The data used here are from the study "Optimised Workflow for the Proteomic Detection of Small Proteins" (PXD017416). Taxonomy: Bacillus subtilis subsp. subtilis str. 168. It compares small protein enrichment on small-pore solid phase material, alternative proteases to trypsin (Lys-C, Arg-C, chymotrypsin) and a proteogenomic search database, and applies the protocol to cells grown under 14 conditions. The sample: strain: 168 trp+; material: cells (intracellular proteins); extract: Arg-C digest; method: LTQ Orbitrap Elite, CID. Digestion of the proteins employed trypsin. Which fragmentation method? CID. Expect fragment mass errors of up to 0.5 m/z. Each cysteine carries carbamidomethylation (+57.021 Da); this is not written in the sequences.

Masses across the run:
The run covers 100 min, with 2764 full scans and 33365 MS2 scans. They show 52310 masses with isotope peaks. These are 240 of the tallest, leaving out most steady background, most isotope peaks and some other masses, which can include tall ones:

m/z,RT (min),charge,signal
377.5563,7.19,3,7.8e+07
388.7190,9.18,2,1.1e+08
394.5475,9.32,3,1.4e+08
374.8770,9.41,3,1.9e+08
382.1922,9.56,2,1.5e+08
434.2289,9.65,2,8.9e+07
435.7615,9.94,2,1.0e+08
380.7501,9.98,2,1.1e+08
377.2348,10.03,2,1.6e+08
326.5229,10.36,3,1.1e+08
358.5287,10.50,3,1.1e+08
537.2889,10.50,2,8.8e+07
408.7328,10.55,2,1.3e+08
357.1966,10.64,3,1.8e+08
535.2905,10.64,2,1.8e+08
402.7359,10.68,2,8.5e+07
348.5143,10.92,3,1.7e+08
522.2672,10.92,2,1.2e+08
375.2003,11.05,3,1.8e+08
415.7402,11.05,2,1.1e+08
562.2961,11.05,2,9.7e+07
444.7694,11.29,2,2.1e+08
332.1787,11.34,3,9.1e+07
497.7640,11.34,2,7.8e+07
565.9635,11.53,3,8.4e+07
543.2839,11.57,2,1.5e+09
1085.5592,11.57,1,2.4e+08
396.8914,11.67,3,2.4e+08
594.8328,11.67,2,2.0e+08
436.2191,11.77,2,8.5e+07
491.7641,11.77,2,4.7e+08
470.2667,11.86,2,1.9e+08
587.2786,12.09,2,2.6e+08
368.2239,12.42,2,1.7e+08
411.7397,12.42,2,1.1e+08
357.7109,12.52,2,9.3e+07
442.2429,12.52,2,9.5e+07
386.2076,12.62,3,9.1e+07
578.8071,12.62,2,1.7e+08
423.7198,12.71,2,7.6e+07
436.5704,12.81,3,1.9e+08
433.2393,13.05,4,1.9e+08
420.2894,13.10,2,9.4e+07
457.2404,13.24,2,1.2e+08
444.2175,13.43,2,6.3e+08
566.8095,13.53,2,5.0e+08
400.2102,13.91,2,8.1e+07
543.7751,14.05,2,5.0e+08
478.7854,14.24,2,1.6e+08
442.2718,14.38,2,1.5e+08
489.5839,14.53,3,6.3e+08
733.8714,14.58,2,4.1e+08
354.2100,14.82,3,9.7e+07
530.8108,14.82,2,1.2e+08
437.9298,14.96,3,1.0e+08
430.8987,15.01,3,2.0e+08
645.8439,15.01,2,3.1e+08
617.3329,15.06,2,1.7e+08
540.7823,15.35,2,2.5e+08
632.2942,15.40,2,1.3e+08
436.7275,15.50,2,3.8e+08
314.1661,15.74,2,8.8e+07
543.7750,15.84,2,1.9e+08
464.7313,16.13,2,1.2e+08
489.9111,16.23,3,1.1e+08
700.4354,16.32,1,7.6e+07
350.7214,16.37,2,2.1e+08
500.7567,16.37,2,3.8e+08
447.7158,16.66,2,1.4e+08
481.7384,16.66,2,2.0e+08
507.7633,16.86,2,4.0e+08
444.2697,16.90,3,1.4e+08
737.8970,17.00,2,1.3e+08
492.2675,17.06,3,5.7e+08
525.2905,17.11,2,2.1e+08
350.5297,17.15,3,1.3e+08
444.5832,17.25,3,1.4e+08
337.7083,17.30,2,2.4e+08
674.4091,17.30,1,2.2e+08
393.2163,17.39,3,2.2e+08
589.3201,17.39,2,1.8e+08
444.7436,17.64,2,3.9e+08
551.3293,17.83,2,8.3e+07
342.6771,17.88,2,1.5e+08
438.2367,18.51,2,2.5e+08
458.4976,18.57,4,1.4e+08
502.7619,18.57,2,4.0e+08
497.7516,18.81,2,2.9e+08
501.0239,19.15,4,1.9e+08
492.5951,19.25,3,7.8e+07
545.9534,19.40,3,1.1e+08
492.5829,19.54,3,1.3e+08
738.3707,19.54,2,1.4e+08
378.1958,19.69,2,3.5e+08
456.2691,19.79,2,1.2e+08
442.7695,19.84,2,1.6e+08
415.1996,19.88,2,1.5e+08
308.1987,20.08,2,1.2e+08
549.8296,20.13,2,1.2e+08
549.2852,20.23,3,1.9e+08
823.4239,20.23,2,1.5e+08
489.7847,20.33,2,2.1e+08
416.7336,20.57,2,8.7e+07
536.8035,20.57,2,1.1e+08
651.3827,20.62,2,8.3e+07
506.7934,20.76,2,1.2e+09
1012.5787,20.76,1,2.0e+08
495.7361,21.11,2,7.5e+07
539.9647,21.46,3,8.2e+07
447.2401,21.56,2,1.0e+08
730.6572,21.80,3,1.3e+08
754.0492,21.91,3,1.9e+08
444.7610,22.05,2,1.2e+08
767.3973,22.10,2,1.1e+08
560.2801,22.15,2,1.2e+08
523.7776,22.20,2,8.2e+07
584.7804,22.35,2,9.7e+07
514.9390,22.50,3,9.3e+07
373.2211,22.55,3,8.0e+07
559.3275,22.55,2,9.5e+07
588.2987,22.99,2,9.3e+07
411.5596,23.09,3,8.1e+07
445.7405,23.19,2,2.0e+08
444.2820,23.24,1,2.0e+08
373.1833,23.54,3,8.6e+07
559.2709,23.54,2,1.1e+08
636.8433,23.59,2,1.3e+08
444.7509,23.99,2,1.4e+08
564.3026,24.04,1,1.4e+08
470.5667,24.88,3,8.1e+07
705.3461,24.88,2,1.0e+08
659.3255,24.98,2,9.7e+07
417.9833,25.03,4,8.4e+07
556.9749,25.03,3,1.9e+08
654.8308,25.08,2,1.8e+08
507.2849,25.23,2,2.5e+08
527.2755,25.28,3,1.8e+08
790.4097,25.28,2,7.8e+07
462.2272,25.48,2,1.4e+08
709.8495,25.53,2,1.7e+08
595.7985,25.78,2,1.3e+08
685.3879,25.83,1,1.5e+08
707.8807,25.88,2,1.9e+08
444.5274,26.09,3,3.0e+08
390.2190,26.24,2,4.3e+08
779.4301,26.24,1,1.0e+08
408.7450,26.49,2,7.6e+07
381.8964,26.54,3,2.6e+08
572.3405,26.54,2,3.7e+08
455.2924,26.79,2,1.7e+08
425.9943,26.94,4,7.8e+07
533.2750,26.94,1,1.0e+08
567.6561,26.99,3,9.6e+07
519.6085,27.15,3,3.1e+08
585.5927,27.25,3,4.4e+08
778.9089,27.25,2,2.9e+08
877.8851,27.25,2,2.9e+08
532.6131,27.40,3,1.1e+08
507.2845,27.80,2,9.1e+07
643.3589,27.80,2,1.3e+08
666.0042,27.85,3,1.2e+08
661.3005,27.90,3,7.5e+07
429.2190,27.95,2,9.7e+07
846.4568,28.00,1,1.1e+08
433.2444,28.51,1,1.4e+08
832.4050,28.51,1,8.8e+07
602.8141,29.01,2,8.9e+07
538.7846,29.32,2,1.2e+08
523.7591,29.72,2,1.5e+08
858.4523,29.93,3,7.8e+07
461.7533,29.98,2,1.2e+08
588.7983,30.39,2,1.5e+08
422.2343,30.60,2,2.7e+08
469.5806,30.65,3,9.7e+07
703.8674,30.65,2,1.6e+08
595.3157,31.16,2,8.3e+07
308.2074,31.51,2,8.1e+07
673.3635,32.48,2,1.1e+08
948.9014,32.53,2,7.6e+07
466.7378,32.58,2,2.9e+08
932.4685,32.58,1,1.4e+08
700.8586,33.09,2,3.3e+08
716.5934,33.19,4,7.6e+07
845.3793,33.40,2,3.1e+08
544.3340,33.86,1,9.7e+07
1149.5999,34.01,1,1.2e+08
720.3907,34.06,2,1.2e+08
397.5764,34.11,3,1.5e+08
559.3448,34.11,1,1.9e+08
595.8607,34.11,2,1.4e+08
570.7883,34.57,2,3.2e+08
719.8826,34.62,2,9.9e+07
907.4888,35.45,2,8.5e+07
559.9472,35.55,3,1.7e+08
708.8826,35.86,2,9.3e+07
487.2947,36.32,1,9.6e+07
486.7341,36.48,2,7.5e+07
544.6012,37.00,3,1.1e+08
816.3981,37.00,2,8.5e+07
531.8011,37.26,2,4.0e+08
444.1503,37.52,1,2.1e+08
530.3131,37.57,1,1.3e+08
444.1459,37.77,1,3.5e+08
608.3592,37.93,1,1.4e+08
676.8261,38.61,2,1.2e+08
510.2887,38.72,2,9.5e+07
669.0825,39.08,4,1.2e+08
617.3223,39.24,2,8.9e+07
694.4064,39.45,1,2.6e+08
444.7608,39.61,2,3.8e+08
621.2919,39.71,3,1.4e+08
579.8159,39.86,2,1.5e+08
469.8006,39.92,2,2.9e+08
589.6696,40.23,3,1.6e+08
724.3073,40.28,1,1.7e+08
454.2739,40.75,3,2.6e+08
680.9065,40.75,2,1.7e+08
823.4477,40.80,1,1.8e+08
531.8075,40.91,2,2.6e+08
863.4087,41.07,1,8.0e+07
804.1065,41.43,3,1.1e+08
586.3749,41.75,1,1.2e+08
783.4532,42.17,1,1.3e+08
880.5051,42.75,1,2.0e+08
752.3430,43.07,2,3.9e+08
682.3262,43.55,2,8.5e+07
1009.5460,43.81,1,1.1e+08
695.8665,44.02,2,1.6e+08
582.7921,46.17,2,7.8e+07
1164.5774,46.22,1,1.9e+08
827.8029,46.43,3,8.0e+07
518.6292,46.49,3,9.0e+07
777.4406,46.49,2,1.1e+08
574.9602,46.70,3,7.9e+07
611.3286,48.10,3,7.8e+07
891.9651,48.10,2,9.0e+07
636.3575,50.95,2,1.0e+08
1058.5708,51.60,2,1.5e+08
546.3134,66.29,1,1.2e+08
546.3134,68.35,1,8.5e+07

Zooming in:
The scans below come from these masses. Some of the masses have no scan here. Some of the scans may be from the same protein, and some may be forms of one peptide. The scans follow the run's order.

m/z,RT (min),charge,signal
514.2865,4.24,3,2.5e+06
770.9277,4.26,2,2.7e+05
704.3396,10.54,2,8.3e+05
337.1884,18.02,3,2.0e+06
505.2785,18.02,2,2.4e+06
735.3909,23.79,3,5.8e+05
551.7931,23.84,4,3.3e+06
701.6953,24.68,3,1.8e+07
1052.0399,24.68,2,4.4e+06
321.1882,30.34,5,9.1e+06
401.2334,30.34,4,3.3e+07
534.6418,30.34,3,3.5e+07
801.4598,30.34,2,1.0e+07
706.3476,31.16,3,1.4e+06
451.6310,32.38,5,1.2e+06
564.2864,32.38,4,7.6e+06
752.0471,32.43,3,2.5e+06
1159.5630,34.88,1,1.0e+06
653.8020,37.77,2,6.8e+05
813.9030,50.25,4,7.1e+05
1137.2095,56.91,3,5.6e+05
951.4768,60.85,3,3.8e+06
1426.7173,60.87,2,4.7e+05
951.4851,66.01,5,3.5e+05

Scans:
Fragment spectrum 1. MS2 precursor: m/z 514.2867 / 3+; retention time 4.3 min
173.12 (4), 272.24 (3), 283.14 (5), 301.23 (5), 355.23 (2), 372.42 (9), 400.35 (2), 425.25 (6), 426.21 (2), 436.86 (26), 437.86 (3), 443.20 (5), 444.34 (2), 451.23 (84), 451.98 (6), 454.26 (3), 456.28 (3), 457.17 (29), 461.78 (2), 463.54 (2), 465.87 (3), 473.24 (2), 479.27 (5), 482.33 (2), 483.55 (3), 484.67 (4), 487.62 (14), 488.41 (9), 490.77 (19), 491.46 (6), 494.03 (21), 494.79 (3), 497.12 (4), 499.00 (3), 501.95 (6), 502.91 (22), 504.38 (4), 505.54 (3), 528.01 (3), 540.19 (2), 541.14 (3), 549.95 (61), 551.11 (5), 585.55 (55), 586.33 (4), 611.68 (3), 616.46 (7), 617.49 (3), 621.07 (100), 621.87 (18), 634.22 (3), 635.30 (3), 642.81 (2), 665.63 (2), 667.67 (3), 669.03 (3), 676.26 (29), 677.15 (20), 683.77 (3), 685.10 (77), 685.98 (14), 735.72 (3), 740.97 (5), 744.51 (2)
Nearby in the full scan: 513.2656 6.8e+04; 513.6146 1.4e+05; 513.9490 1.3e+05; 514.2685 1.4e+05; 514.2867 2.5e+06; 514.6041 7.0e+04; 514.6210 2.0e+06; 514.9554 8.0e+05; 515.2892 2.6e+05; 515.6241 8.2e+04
Sequence: ATQAAPEKKESKPR
Confidence in the match: 0.99
Alternatives: none
Protein: General stress protein 13 (yugI, P80870)
Fragment ions:
173.12 → b2
272.24 → y2
301.23 → b3
372.42 → b4
400.35 → y3
436.86 → y7++
457.17 → y12+++
487.62 → y4
490.77 → y13+++
549.95 → y9++
585.55 → y10++
616.46 → y5
617.49 → y5 M+1
621.07 → y11++
676.26 → y12-H2O++
685.10 → y12++
735.72 → y13++

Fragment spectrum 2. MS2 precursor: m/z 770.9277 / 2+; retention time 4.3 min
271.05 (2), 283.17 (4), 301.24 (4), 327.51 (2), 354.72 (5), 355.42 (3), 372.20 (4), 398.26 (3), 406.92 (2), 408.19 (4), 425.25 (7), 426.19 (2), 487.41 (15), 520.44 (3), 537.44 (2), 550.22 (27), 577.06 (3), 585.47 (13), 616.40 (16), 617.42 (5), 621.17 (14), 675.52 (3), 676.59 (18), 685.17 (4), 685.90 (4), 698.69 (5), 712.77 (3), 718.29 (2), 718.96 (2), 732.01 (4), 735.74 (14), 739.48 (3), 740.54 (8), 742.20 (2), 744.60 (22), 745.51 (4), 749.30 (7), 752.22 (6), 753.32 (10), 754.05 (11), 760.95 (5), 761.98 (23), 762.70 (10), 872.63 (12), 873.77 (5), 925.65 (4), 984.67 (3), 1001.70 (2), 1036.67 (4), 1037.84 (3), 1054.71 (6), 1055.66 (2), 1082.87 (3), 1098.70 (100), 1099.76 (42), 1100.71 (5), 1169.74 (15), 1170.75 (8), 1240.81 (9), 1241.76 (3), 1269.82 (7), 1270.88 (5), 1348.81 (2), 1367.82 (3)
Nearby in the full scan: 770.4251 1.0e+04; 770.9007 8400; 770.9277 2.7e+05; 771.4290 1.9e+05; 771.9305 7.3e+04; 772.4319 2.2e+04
The same neutral mass as scan 1, at another charge and at about the same time. Shared peaks include that scan's b4, y4, y5, y9++, y10++, y11++, y12++ and y13++.
Sequence: ATQAAPEKKESKPR
Confidence in the match: 0.99
Alternatives: none
Protein: General stress protein 13 (yugI, P80870)
Fragment ions:
283.17 → b3-H2O
301.24 → b3
372.20 → b4
425.25 → b5-H2O
426.19 → b5-H2O M+1
487.41 → y4
550.22 → y9++
585.47 → y10++
616.40 → y5
617.42 → y5 M+1
621.17 → y11++
685.17 → y12++
735.74 → y13++
744.60 → y6
745.51 → y6 M+1
761.98 → parent-H2O++
872.63 → y7
873.77 → y7 M+1
925.65 → b9
984.67 → y8-NH3
1001.70 → y8
1036.67 → b10-H2O
1037.84 → b10-H2O M+1
1054.71 → b10
1055.66 → b10 M+1
1098.70 → y9
1099.76 → y9 M+1
1169.74 → y10
1170.75 → y10 M+1
1240.81 → y11
1269.82 → b12
1270.88 → b12 M+1
1348.81 → b13-H2O

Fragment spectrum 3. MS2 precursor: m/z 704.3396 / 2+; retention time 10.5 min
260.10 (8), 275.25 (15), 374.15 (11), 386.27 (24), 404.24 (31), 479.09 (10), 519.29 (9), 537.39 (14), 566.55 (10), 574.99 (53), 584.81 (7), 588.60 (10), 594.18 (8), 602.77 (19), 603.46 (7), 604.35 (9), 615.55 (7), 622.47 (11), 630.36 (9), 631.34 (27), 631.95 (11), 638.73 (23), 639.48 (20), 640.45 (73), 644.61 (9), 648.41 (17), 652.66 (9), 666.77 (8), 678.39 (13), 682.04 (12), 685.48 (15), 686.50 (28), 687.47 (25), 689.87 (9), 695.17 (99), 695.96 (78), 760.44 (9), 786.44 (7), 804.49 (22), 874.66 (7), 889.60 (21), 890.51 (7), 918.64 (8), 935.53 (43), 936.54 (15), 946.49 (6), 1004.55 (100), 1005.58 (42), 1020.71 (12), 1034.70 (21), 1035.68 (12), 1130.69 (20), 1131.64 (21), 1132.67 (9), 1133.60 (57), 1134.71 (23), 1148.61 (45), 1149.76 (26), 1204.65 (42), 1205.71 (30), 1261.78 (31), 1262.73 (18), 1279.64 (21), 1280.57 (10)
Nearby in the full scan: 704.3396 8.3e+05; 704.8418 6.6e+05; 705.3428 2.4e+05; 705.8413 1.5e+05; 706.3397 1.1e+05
Sequence: MKNVMREDEAGK
Confidence in the match: 0.99
Alternatives: none
Protein: Glutamyl-tRNA(Gln) amidotransferase subunit C (gatC, O06492)
Fragment ions:
260.10 → b2
275.25 → y3
374.15 → b3
386.27 → y4-H2O
404.24 → y4
519.29 → y5
574.99 → y10++
604.35 → b5
631.34 → y6-NH3 or b11++
648.41 → y6
695.17 → parent-H2O++
760.44 → b6
786.44 → y7-H2O
804.49 → y7
889.60 → b7
890.51 → b7 M+1
935.53 → y8
936.54 → y8 M+1
1004.55 → b8
1005.58 → b8 M+1
1034.70 → y9
1035.68 → y9 M+1
1131.64 → y10-NH3
1132.67 → y10-NH3 M+1
1133.60 → b9
1134.71 → b9 M+1
1148.61 → y10
1149.76 → y10 M+1
1204.65 → b10
1205.71 → b10 M+1
1261.78 → b11
1262.73 → b11 M+1

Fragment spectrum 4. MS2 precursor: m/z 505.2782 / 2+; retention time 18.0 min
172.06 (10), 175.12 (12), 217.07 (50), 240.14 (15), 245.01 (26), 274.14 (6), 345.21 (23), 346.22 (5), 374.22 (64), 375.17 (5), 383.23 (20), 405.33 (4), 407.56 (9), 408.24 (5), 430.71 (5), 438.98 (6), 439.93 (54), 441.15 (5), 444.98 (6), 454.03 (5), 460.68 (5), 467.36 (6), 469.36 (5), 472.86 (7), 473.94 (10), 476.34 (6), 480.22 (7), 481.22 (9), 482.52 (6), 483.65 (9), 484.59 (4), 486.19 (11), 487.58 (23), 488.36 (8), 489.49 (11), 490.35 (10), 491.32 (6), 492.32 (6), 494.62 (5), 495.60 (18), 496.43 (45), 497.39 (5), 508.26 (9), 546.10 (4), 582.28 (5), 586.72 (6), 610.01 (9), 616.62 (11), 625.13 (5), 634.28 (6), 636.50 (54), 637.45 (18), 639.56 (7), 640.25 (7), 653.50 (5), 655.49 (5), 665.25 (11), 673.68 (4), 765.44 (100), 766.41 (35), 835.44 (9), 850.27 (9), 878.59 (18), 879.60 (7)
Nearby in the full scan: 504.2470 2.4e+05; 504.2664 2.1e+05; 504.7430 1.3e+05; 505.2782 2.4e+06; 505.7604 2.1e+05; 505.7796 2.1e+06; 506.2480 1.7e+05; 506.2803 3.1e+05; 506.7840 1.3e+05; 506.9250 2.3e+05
Sequence: MLEKYAVR
Confidence in the match: 0.99
Alternatives: none
Protein: Probable nicotinate-nucleotide pyrophosphorylase [carboxylating] (nadC, P39666)
Fragment ions:
175.12 → y1
217.07 → a2
245.01 → b2
274.14 → y2
345.21 → y3
374.22 → b3
375.17 → b3 M+1
383.23 → y6++
439.93 → y7++
496.43 → parent-H2O++
508.26 → y4
636.50 → y5
637.45 → y5 M+1
665.25 → b5
765.44 → y6
766.41 → y6 M+1
835.44 → b7
878.59 → y7
879.60 → y7 M+1

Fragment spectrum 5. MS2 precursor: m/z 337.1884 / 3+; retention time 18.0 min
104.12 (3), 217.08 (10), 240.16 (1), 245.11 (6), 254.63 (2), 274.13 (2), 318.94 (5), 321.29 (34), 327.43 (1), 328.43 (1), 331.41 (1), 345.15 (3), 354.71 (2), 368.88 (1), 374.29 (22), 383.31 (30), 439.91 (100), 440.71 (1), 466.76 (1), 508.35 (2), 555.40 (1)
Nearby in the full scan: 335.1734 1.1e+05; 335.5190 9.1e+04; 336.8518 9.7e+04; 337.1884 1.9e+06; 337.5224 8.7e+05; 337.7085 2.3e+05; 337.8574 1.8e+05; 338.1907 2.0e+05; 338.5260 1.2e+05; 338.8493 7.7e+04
Same neutral mass as scan 4, in a different charge state and at about the same time. Shared peaks include that scan's b2, y2, y3, y4, y6++ and y7++.
Sequence: MLEKYAVR
Confidence in the match: 0.99
Alternatives: none
Protein: Probable nicotinate-nucleotide pyrophosphorylase [carboxylating] (nadC, P39666)
Fragment ions:
217.08 → a2
245.11 → b2
274.13 → y2
318.94 → y5++
345.15 → y3
374.29 → b3 or y6-H2O++
383.31 → y6++
439.91 → y7++
508.35 → y4

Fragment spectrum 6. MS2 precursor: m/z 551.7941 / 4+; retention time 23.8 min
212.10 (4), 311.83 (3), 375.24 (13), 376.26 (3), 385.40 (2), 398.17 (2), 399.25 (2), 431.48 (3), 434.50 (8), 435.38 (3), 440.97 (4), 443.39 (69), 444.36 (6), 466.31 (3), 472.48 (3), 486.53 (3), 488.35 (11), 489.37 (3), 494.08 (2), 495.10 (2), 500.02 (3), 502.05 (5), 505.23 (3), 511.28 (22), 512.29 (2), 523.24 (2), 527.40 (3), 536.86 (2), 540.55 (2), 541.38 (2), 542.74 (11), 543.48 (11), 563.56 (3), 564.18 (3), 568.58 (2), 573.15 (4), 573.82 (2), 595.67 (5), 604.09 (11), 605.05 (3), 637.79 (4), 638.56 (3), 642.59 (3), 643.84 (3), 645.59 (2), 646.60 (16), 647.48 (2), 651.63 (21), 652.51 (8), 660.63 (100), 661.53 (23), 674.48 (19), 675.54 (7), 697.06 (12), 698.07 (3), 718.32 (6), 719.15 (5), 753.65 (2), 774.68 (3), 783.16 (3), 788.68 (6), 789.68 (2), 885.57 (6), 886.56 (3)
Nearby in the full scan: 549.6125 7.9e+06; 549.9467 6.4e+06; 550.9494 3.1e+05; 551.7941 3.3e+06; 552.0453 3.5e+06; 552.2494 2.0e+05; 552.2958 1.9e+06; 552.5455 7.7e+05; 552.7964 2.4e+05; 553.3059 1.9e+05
Sequence: LREKIEDNPSHPNWIVTR
Confidence in the match: 0.99
Alternatives: none
Protein: Transcriptional regulatory protein WalR (walR, P37478)
Fragment ions:
375.24 → y3
376.26 → y3 M+1
399.25 → b3
488.35 → y4
489.37 → y4 M+1
511.28 → b13+++
527.40 → b4
604.09 → y10++
651.63 → b11-H2O++
660.63 → b11++
674.48 → y5
675.54 → y5 M+1
885.57 → y7
886.56 → y7 M+1

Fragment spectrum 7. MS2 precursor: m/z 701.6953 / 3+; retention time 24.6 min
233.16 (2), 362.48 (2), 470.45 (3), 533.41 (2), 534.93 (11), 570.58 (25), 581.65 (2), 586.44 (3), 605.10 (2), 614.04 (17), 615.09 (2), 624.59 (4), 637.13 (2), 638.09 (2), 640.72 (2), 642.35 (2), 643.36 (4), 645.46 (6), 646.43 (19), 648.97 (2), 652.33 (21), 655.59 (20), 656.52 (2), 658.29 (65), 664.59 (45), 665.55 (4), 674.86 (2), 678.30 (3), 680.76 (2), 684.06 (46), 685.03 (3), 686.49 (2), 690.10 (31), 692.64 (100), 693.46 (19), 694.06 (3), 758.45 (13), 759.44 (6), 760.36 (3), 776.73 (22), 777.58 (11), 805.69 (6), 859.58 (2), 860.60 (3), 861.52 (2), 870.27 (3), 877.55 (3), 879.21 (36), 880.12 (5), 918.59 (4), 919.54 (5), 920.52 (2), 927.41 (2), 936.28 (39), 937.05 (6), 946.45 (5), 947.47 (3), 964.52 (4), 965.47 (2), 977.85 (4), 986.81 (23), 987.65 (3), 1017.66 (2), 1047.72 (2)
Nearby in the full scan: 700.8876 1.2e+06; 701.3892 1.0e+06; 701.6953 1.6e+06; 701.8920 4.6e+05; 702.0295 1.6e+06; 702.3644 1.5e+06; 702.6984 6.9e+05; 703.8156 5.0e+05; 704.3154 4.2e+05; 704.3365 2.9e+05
Sequence: KPKAAQVSEEASTPQGFNTL
Confidence in the match: 0.99
Alternatives: none
Protein: General stress protein 13 (yugI, P80870)
Fragment ions:
534.93 → b10++
570.58 → b11++
614.04 → b12++
652.33 → b19-H2O+++ or b19-NH3+++
655.59 → b13-H2O++
658.29 → b19+++
664.59 → b13++
758.45 → y7-H2O
776.73 → b15++ or y7
805.69 → b16++
877.55 → y8
879.21 → b17++
936.28 → b18++
946.45 → y9-H2O
964.52 → y9
965.47 → y9 M+1
986.81 → b19++

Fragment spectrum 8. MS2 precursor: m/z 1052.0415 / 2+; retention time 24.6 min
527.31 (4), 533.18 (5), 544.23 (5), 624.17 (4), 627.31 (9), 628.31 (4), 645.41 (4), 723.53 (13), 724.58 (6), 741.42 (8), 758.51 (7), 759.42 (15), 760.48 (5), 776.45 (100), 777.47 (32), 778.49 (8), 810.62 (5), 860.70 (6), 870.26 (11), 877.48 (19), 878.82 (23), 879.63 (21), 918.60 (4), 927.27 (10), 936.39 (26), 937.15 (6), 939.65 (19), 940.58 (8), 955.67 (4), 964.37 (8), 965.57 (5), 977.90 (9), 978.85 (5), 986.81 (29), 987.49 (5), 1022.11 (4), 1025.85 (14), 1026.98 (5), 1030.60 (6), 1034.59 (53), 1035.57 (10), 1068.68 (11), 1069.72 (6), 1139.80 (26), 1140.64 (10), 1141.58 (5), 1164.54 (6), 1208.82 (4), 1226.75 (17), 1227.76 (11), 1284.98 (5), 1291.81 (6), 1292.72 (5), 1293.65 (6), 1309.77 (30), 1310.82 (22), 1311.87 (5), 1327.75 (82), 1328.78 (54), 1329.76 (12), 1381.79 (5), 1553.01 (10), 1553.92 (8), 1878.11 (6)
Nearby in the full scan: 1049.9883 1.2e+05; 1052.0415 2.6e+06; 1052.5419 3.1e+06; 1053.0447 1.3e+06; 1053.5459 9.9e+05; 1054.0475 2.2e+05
Sequence: KPKAAQVSEEASTPQGFNTL
Confidence in the match: 0.99
Alternatives: none
Protein: General stress protein 13 (yugI, P80870)
Fragment ions:
723.53 → b7
724.58 → b7 M+1
758.51 → y7-H2O
759.42 → y7-NH3
760.48 → y7-NH3 M+1
776.45 → y7
777.47 → y7 M+1
810.62 → b8
877.48 → y8
939.65 → b9
940.58 → b9 M+1
986.81 → b19++
1035.57 → y10
1068.68 → b10
1069.72 → b10 M+1
1139.80 → b11
1140.64 → b11 M+1
1164.54 → y11
1208.82 → b12-H2O
1226.75 → b12
1227.76 → b12 M+1
1293.65 → y12
1309.77 → b13-H2O
1310.82 → b13-H2O M+1
1327.75 → b13
1328.78 → b13 M+1
1553.01 → b15
1553.92 → b15 M+1
1878.11 → y18

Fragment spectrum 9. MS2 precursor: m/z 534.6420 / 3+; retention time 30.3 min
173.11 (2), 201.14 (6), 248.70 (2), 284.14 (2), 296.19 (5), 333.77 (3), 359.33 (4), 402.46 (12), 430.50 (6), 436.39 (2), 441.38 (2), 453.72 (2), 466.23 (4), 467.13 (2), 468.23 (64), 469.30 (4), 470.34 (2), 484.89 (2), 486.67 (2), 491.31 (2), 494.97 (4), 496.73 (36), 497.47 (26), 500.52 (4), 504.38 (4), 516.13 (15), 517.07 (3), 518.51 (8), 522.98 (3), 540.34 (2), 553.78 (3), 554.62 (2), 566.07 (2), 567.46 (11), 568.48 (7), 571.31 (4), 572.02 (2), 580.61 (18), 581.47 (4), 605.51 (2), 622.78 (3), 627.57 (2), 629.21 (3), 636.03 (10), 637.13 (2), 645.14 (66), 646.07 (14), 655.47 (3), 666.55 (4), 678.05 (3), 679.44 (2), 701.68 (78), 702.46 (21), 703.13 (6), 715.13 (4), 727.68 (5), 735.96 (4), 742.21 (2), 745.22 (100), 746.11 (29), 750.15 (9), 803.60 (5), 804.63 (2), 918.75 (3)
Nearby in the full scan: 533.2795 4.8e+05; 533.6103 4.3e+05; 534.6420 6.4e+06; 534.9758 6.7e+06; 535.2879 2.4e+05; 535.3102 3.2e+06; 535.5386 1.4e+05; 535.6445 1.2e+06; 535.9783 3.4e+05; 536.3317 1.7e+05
Sequence: ISIEEVKHVAHLAR
Confidence in the match: 0.99
Alternatives: none
Protein: Glutamyl-tRNA(Gln) amidotransferase subunit C (gatC, O06492)
Fragment ions:
201.14 → b2
359.33 → y3
402.46 → y7++
468.23 → y12+++
516.13 → y9++
518.51 → b9++
567.46 → y5
580.61 → y10++
636.03 → y11-H2O++
645.14 → y11++
666.55 → y6
701.68 → y12++
745.22 → y13++
803.60 → y7
804.63 → y7 M+1

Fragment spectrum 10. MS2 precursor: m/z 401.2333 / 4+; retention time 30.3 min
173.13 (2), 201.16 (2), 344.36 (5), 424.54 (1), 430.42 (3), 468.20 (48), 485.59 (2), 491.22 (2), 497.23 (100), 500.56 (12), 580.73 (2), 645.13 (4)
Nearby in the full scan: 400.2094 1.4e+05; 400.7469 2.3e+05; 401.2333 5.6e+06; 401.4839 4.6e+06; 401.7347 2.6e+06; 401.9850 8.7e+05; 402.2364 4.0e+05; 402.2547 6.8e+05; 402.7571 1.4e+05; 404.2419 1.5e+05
Same neutral mass as scan 9, in a different charge state and at about the same time. Shared peaks include scan 9's b2, y11++ and y12+++.
Sequence: ISIEEVKHVAHLAR
Confidence in the match: 0.90
Alternatives: none
Protein: Glutamyl-tRNA(Gln) amidotransferase subunit C (gatC, O06492)
Fragment ions:
173.13 → a2
201.16 → b2
344.36 → y9+++
430.42 → y11+++
468.20 → y12+++
497.23 → y13+++
645.13 → y11++

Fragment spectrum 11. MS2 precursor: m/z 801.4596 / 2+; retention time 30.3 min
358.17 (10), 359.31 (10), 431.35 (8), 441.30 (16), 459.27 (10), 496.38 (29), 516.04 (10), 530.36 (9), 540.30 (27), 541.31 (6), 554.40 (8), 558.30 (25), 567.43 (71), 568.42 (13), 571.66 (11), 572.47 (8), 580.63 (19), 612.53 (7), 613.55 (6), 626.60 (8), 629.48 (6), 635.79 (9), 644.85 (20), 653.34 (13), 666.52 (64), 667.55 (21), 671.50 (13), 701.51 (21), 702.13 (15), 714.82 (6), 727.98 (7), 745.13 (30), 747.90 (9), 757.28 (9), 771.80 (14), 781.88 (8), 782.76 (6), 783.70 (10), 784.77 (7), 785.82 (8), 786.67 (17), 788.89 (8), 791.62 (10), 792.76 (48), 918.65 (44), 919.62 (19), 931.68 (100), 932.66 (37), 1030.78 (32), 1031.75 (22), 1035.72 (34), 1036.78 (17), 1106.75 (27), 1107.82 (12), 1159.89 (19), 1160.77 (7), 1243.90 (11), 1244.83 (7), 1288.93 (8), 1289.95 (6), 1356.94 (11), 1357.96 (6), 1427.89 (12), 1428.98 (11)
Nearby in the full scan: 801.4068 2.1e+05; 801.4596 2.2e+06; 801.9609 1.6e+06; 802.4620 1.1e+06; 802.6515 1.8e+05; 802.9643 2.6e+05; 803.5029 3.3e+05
The same neutral mass as scan 9, in a different charge state and at about the same time. Shared peaks include that scan's y3, y5, y6, y9++, y10++, y12++ and y13++.
Sequence: ISIEEVKHVAHLAR
Confidence in the match: 0.99
Alternatives: none
Protein: Glutamyl-tRNA(Gln) amidotransferase subunit C (gatC, O06492)
Fragment ions:
359.31 → y3
496.38 → y4
516.04 → y9++
554.40 → b5-H2O
567.43 → y5
568.42 → y5 M+1
580.63 → y10++
666.52 → y6
667.55 → y6 M+1
671.50 → b6
701.51 → y12++
745.13 → y13++
792.76 → parent-H2O++
918.65 → b8-H2O
931.68 → y8
932.66 → y8 M+1
1030.78 → y9
1031.75 → y9 M+1
1035.72 → b9
1036.78 → b9 M+1
1106.75 → b10
1107.82 → b10 M+1
1159.89 → y10
1160.77 → y10 M+1
1243.90 → b11
1244.83 → b11 M+1
1288.93 → y11
1289.95 → y11 M+1
1356.94 → b12
1357.96 → b12 M+1
1427.89 → b13
1428.98 → b13 M+1

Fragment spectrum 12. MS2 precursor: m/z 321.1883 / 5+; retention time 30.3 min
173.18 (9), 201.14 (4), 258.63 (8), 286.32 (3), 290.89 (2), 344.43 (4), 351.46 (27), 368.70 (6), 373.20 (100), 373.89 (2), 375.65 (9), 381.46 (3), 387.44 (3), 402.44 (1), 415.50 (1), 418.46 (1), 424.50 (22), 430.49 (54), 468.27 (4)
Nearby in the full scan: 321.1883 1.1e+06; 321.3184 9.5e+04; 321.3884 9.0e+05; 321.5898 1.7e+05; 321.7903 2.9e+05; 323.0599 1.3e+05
Same neutral mass as scan 10, at another charge and at about the same time. The peaks in common include that scan's b2, y9+++ and y11+++.
Sequence: ISIEEVKHVAHLAR
Confidence in the match: 0.99
Alternatives: none
Protein: Glutamyl-tRNA(Gln) amidotransferase subunit C (gatC, O06492)
Fragment ions:
173.18 → a2
201.14 → b2
286.32 → a3
344.43 → y9+++
387.44 → y10+++
424.50 → y11-H2O+++
430.49 → y11+++

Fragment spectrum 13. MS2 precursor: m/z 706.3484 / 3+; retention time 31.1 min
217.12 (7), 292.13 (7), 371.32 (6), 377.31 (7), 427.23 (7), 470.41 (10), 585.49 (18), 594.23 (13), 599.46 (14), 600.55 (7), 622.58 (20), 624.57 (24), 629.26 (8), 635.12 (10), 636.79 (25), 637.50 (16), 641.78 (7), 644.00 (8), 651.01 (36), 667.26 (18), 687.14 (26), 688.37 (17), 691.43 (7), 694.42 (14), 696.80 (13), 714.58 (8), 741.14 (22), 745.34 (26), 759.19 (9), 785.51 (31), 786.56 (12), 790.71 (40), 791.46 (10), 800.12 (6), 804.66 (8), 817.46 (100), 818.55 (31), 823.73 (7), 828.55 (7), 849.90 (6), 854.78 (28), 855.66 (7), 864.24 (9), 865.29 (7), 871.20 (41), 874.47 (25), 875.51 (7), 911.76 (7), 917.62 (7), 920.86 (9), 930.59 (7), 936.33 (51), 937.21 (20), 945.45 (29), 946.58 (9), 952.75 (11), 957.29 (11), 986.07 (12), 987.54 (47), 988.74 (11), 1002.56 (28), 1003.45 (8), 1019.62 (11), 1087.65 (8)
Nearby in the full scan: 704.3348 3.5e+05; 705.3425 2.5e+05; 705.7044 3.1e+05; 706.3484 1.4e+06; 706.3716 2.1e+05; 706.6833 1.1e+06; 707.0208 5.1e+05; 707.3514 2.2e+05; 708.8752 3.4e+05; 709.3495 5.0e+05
Sequence: NVMREDEAGKGLPVEDVMK
Confidence in the match: 0.99
Alternatives: none
Protein: Glutamyl-tRNA(Gln) amidotransferase subunit C (gatC, O06492)
Fragment ions:
377.31 → y3
585.49 → b11-H2O++
594.23 → b11++
622.58 → y12++
651.01 → b12++
687.14 → y13++
745.34 → b6
800.12 → y15-H2O++
817.46 → y7
818.55 → y7 M+1
871.20 → b16++
874.47 → b7
875.51 → b7 M+1
920.86 → b17++
930.59 → y8
945.45 → b8
946.58 → b8 M+1
952.75 → y17++
986.07 → b18++
987.54 → y9
988.74 → y9 M+1

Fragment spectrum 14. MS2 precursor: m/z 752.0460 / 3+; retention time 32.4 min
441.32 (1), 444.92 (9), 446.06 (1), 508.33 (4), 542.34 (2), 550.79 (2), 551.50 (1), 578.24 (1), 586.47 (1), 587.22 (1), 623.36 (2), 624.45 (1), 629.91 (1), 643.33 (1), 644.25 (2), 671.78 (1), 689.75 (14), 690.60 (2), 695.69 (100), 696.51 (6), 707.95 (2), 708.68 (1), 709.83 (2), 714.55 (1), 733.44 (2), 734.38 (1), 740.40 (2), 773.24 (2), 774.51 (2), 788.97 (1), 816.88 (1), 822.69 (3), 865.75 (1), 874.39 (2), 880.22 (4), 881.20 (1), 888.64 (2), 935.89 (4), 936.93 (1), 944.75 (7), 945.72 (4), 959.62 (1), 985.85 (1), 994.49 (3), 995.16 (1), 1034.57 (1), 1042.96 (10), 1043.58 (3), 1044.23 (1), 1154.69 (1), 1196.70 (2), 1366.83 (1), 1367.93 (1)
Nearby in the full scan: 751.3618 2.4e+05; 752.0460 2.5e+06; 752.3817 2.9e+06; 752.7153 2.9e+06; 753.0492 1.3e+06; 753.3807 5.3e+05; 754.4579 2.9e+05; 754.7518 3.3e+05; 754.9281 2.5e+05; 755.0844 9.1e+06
Sequence: GLPVEDVMKNAPDHKDGYIR
Confidence in the match: 0.99
Alternatives: none
Protein: Glutamyl-tRNA(Gln) amidotransferase subunit C (gatC, O06492)
Fragment ions:
444.92 → y7++
508.33 → y4
550.79 → y9++
623.36 → y5
689.75 → y18-H2O+++ or y18-NH3+++
695.69 → y18+++
822.69 → y14++
874.39 → b16++
880.22 → y15++
944.75 → y16++
994.49 → y17++
1042.96 → y18++

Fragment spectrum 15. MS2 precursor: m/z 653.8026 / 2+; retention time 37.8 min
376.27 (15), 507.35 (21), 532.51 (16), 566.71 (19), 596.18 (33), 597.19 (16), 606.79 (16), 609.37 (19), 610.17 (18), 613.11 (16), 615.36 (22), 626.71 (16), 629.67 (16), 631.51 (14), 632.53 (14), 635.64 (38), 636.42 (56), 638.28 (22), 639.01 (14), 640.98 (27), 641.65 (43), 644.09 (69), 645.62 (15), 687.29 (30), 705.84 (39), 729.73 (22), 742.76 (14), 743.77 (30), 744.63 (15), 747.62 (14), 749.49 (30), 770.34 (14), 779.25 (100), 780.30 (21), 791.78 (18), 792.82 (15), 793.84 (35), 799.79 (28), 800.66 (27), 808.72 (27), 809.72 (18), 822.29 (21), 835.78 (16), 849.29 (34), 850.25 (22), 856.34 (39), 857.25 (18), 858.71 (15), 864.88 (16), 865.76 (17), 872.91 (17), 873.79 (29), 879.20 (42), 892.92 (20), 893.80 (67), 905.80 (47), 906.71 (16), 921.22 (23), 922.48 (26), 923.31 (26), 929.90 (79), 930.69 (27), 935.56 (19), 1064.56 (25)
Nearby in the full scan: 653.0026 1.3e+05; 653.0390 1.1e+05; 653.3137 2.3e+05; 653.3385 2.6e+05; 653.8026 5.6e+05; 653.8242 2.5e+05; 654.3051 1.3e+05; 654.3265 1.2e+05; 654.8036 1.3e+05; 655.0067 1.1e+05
Sequence: LEEWIEMSNR
Confidence in the match: 0.90
Alternatives: none
Protein: General stress protein 13 (yugI, P80870)
Fragment ions:
376.27 → y3
507.35 → y4
636.42 → y5
749.49 → y6
935.56 → y7
1064.56 → y8

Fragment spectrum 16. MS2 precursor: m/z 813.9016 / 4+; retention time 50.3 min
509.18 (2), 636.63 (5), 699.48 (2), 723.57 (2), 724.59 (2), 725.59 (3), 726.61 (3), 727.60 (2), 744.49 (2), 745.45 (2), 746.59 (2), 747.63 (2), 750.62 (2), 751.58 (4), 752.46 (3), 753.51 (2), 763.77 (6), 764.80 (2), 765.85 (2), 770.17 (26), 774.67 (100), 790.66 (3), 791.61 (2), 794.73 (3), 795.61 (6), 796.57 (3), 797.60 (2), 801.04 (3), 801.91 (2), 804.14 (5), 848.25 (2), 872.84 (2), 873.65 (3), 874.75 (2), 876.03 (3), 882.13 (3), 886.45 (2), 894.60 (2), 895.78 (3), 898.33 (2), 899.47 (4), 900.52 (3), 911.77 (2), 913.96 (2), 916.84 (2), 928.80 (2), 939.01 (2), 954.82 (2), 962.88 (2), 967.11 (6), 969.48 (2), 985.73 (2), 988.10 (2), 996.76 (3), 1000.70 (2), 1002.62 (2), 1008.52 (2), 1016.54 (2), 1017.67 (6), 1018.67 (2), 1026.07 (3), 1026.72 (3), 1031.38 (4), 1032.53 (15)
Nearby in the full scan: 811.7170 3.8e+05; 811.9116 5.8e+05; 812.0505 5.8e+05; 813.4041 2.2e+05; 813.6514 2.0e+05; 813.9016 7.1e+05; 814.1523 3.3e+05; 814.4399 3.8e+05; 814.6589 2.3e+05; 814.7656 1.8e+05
Sequence: unknown

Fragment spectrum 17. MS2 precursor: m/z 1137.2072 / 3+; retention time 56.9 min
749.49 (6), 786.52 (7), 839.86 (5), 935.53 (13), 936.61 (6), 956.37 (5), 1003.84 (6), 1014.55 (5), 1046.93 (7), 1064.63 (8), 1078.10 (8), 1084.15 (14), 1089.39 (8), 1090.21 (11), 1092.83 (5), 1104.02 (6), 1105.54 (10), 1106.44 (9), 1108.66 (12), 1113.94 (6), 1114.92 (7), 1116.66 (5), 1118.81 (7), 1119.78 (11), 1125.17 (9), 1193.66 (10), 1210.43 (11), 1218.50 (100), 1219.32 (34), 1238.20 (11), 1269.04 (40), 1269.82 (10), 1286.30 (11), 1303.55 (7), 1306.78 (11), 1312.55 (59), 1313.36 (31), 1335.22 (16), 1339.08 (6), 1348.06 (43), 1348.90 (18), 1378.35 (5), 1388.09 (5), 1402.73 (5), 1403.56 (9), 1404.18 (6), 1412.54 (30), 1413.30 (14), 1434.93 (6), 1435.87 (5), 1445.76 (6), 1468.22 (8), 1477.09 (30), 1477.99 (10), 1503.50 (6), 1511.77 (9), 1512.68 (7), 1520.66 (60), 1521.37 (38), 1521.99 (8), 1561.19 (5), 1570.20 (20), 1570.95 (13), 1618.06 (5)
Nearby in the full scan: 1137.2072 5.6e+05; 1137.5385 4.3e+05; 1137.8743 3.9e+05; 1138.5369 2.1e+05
Against scan 15, the neutral mass is about 2103.01 Da heavier. Recurring here: that scan's y6, y7 and y8.
Sequence: AAQVSEEASTPQ(deam)GFNTLKDKLEEWIEMSNR
Confidence in the match: 0.50
Alternatives: AAQVSEEASTPQGFN(deam)TLKDKLEEWIEMSNR (0.40)
The site of the modification is ambiguous.
Protein: General stress protein 13 (yugI, P80870)
Fragment ions for the leading candidate:
749.49 → y6
786.52 → b8
935.53 → y7
936.61 → y7 M+1
956.37 → b10-H2O
1003.84 → y16++
1064.63 → y8
1090.21 → y28+++
1105.54 → y18++
1193.66 → y9
1218.50 → y20++
1238.20 → b23++
1269.04 → y21++
1306.78 → y10
1312.55 → y22++
1348.06 → y23++
1412.54 → y24++
1477.09 → y25++
1511.77 → y26-H2O++
1520.66 → y26++
1570.20 → y27++

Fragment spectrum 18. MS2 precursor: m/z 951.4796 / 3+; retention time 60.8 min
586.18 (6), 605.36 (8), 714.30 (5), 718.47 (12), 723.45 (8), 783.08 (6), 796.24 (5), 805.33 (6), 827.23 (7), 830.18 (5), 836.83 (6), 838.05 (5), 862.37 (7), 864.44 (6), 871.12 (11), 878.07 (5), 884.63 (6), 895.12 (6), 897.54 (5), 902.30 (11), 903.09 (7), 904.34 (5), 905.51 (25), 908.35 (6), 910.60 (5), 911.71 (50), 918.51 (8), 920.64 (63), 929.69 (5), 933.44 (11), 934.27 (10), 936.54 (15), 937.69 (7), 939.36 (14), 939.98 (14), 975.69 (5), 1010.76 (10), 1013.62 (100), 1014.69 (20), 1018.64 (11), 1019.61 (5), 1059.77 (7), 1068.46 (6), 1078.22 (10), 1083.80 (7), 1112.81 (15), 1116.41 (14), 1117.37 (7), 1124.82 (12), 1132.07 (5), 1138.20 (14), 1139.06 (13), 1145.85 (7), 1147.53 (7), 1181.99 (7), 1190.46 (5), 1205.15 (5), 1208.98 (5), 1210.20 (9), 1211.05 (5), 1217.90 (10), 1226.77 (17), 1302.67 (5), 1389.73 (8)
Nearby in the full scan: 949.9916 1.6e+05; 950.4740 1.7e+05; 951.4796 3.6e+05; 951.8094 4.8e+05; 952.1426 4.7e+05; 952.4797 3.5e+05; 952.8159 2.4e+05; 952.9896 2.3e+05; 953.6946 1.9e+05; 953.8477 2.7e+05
Sequence: GEASQTFAKVLETTYNVPVVLWDER
Confidence in the match: 0.99
Alternatives: none
Protein: Putative pre-16S rRNA nuclease (yrrK, O34634)
Fragment ions:
605.36 → y4
718.47 → y5
723.45 → b14-H2O++
871.12 → b16++
911.71 → b17-H2O++
920.64 → b17++ or b9
1013.62 → y8
1014.69 → y8 M+1
1018.64 → b19++
1112.81 → y9
1124.82 → b21++
1217.90 → b22++
1226.77 → y10

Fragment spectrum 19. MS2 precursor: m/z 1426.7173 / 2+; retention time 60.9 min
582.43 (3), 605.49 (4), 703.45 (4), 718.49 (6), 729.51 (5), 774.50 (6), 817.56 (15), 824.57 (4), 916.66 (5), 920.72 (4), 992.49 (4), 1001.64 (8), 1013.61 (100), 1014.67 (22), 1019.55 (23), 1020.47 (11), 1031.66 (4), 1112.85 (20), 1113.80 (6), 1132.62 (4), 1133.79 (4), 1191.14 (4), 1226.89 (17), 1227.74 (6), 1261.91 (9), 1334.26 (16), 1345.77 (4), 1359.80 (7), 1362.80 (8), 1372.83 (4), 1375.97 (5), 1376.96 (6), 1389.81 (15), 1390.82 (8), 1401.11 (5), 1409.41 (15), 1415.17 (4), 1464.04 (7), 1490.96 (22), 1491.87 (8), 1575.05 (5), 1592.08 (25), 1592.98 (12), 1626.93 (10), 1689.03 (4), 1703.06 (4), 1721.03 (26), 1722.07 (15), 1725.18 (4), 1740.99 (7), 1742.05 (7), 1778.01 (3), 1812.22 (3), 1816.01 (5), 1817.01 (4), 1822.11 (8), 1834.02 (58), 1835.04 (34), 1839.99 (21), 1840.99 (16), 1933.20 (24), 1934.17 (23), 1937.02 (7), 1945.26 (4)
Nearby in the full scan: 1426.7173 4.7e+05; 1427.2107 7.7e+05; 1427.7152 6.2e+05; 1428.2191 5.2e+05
Same neutral mass as scan 18, in a different charge state and at about the same time. The peaks in common include that scan's y4, y5, y8, y9 and y10.
Sequence: GEASQTFAKVLETTYNVPVVLWDER
Confidence in the match: 0.99
Alternatives: none
Protein: Putative pre-16S rRNA nuclease (yrrK, O34634)
Fragment ions:
605.49 → y4
703.45 → b7-H2O
718.49 → y5
774.50 → b8-H2O
817.56 → y6
916.66 → y7
1001.64 → b10-H2O
1013.61 → y8
1014.67 → y8 M+1
1019.55 → b10
1020.47 → b10 M+1
1112.85 → y9
1113.80 → y9 M+1
1132.62 → b11
1226.89 → y10
1227.74 → y10 M+1
1261.91 → b12
1345.77 → b13-NH3
1362.80 → b13
1372.83 → y11-NH3
1389.81 → y11
1390.82 → y11 M+1
1464.04 → b14
1490.96 → y12
1491.87 → y12 M+1
1575.05 → y13-NH3
1592.08 → y13
1592.98 → y13 M+1
1626.93 → b15
1703.06 → y14-H2O
1721.03 → y14
1722.07 → y14 M+1
1740.99 → b16
1742.05 → b16 M+1
1816.01 → y15-H2O
1822.11 → b17-H2O
1834.02 → y15
1835.04 → y15 M+1
1839.99 → b17
1840.99 → b17 M+1
1933.20 → y16
1934.17 → y16 M+1
1937.02 → b18

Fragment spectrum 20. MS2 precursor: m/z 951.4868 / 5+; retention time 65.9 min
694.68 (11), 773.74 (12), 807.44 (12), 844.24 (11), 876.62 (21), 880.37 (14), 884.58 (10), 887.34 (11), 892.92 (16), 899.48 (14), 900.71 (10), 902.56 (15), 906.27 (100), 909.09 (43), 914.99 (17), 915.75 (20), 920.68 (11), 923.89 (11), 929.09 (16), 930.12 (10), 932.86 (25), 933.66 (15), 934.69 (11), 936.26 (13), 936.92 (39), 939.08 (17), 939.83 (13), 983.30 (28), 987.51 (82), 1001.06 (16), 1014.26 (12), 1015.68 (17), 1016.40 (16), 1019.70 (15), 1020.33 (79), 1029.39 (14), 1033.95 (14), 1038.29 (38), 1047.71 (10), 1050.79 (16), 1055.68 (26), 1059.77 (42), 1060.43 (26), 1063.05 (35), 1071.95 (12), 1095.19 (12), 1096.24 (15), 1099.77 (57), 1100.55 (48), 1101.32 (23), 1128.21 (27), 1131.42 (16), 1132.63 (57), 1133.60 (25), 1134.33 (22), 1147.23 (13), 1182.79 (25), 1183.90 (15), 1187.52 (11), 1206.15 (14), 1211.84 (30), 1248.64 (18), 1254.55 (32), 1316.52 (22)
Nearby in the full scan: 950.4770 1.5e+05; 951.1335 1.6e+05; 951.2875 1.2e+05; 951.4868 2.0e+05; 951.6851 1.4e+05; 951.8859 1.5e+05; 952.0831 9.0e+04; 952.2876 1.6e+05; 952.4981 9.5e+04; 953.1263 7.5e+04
Sequence: unknown

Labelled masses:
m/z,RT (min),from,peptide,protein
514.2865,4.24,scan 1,ATQAAPEKKESKPR,yugI
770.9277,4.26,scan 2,ATQAAPEKKESKPR,yugI
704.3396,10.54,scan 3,MKNVMREDEAGK,gatC
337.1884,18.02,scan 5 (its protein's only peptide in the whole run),MLEKYAVR,nadC (rests on one peptide)
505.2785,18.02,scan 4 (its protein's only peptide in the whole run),MLEKYAVR,nadC (rests on one peptide)
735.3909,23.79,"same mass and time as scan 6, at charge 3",LREKIEDNPSHPNWIVTR,walR
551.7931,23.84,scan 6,LREKIEDNPSHPNWIVTR,walR
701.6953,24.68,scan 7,KPKAAQVSEEASTPQGFNTL,yugI
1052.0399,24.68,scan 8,KPKAAQVSEEASTPQGFNTL,yugI
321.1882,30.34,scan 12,ISIEEVKHVAHLAR,gatC
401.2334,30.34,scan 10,ISIEEVKHVAHLAR,gatC
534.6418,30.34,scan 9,ISIEEVKHVAHLAR,gatC
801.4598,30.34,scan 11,ISIEEVKHVAHLAR,gatC
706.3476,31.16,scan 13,NVMREDEAGKGLPVEDVMK,gatC
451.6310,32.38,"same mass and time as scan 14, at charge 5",GLPVEDVMKNAPDHKDGYIR,gatC
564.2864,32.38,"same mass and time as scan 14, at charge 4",GLPVEDVMKNAPDHKDGYIR,gatC
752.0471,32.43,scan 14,GLPVEDVMKNAPDHKDGYIR,gatC
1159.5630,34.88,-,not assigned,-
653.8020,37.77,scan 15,LEEWIEMSNR,yugI
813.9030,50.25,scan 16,not assigned,-
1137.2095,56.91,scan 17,AAQVSEEASTPQ(deam)GFNTLKDKLEEWIEMSNR (site uncertain),yugI
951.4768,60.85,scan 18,GEASQTFAKVLETTYNVPVVLWDER,yrrK
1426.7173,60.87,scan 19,GEASQTFAKVLETTYNVPVVLWDER,yrrK
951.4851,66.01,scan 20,not assigned,-

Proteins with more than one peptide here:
- Scans 1, 2, 7, 8, 15 and 17: 4 peptides of General stress protein 13 (yugI, P80870). These scans cover residues 78-124 of its 130 residues.
- Scans 3, 9, 10, 11, 12, 13 and 14: 4 peptides of Glutamyl-tRNA(Gln) amidotransferase subunit C (gatC, O06492). These scans cover residues 4-17 and 59-90 of its 96 residues.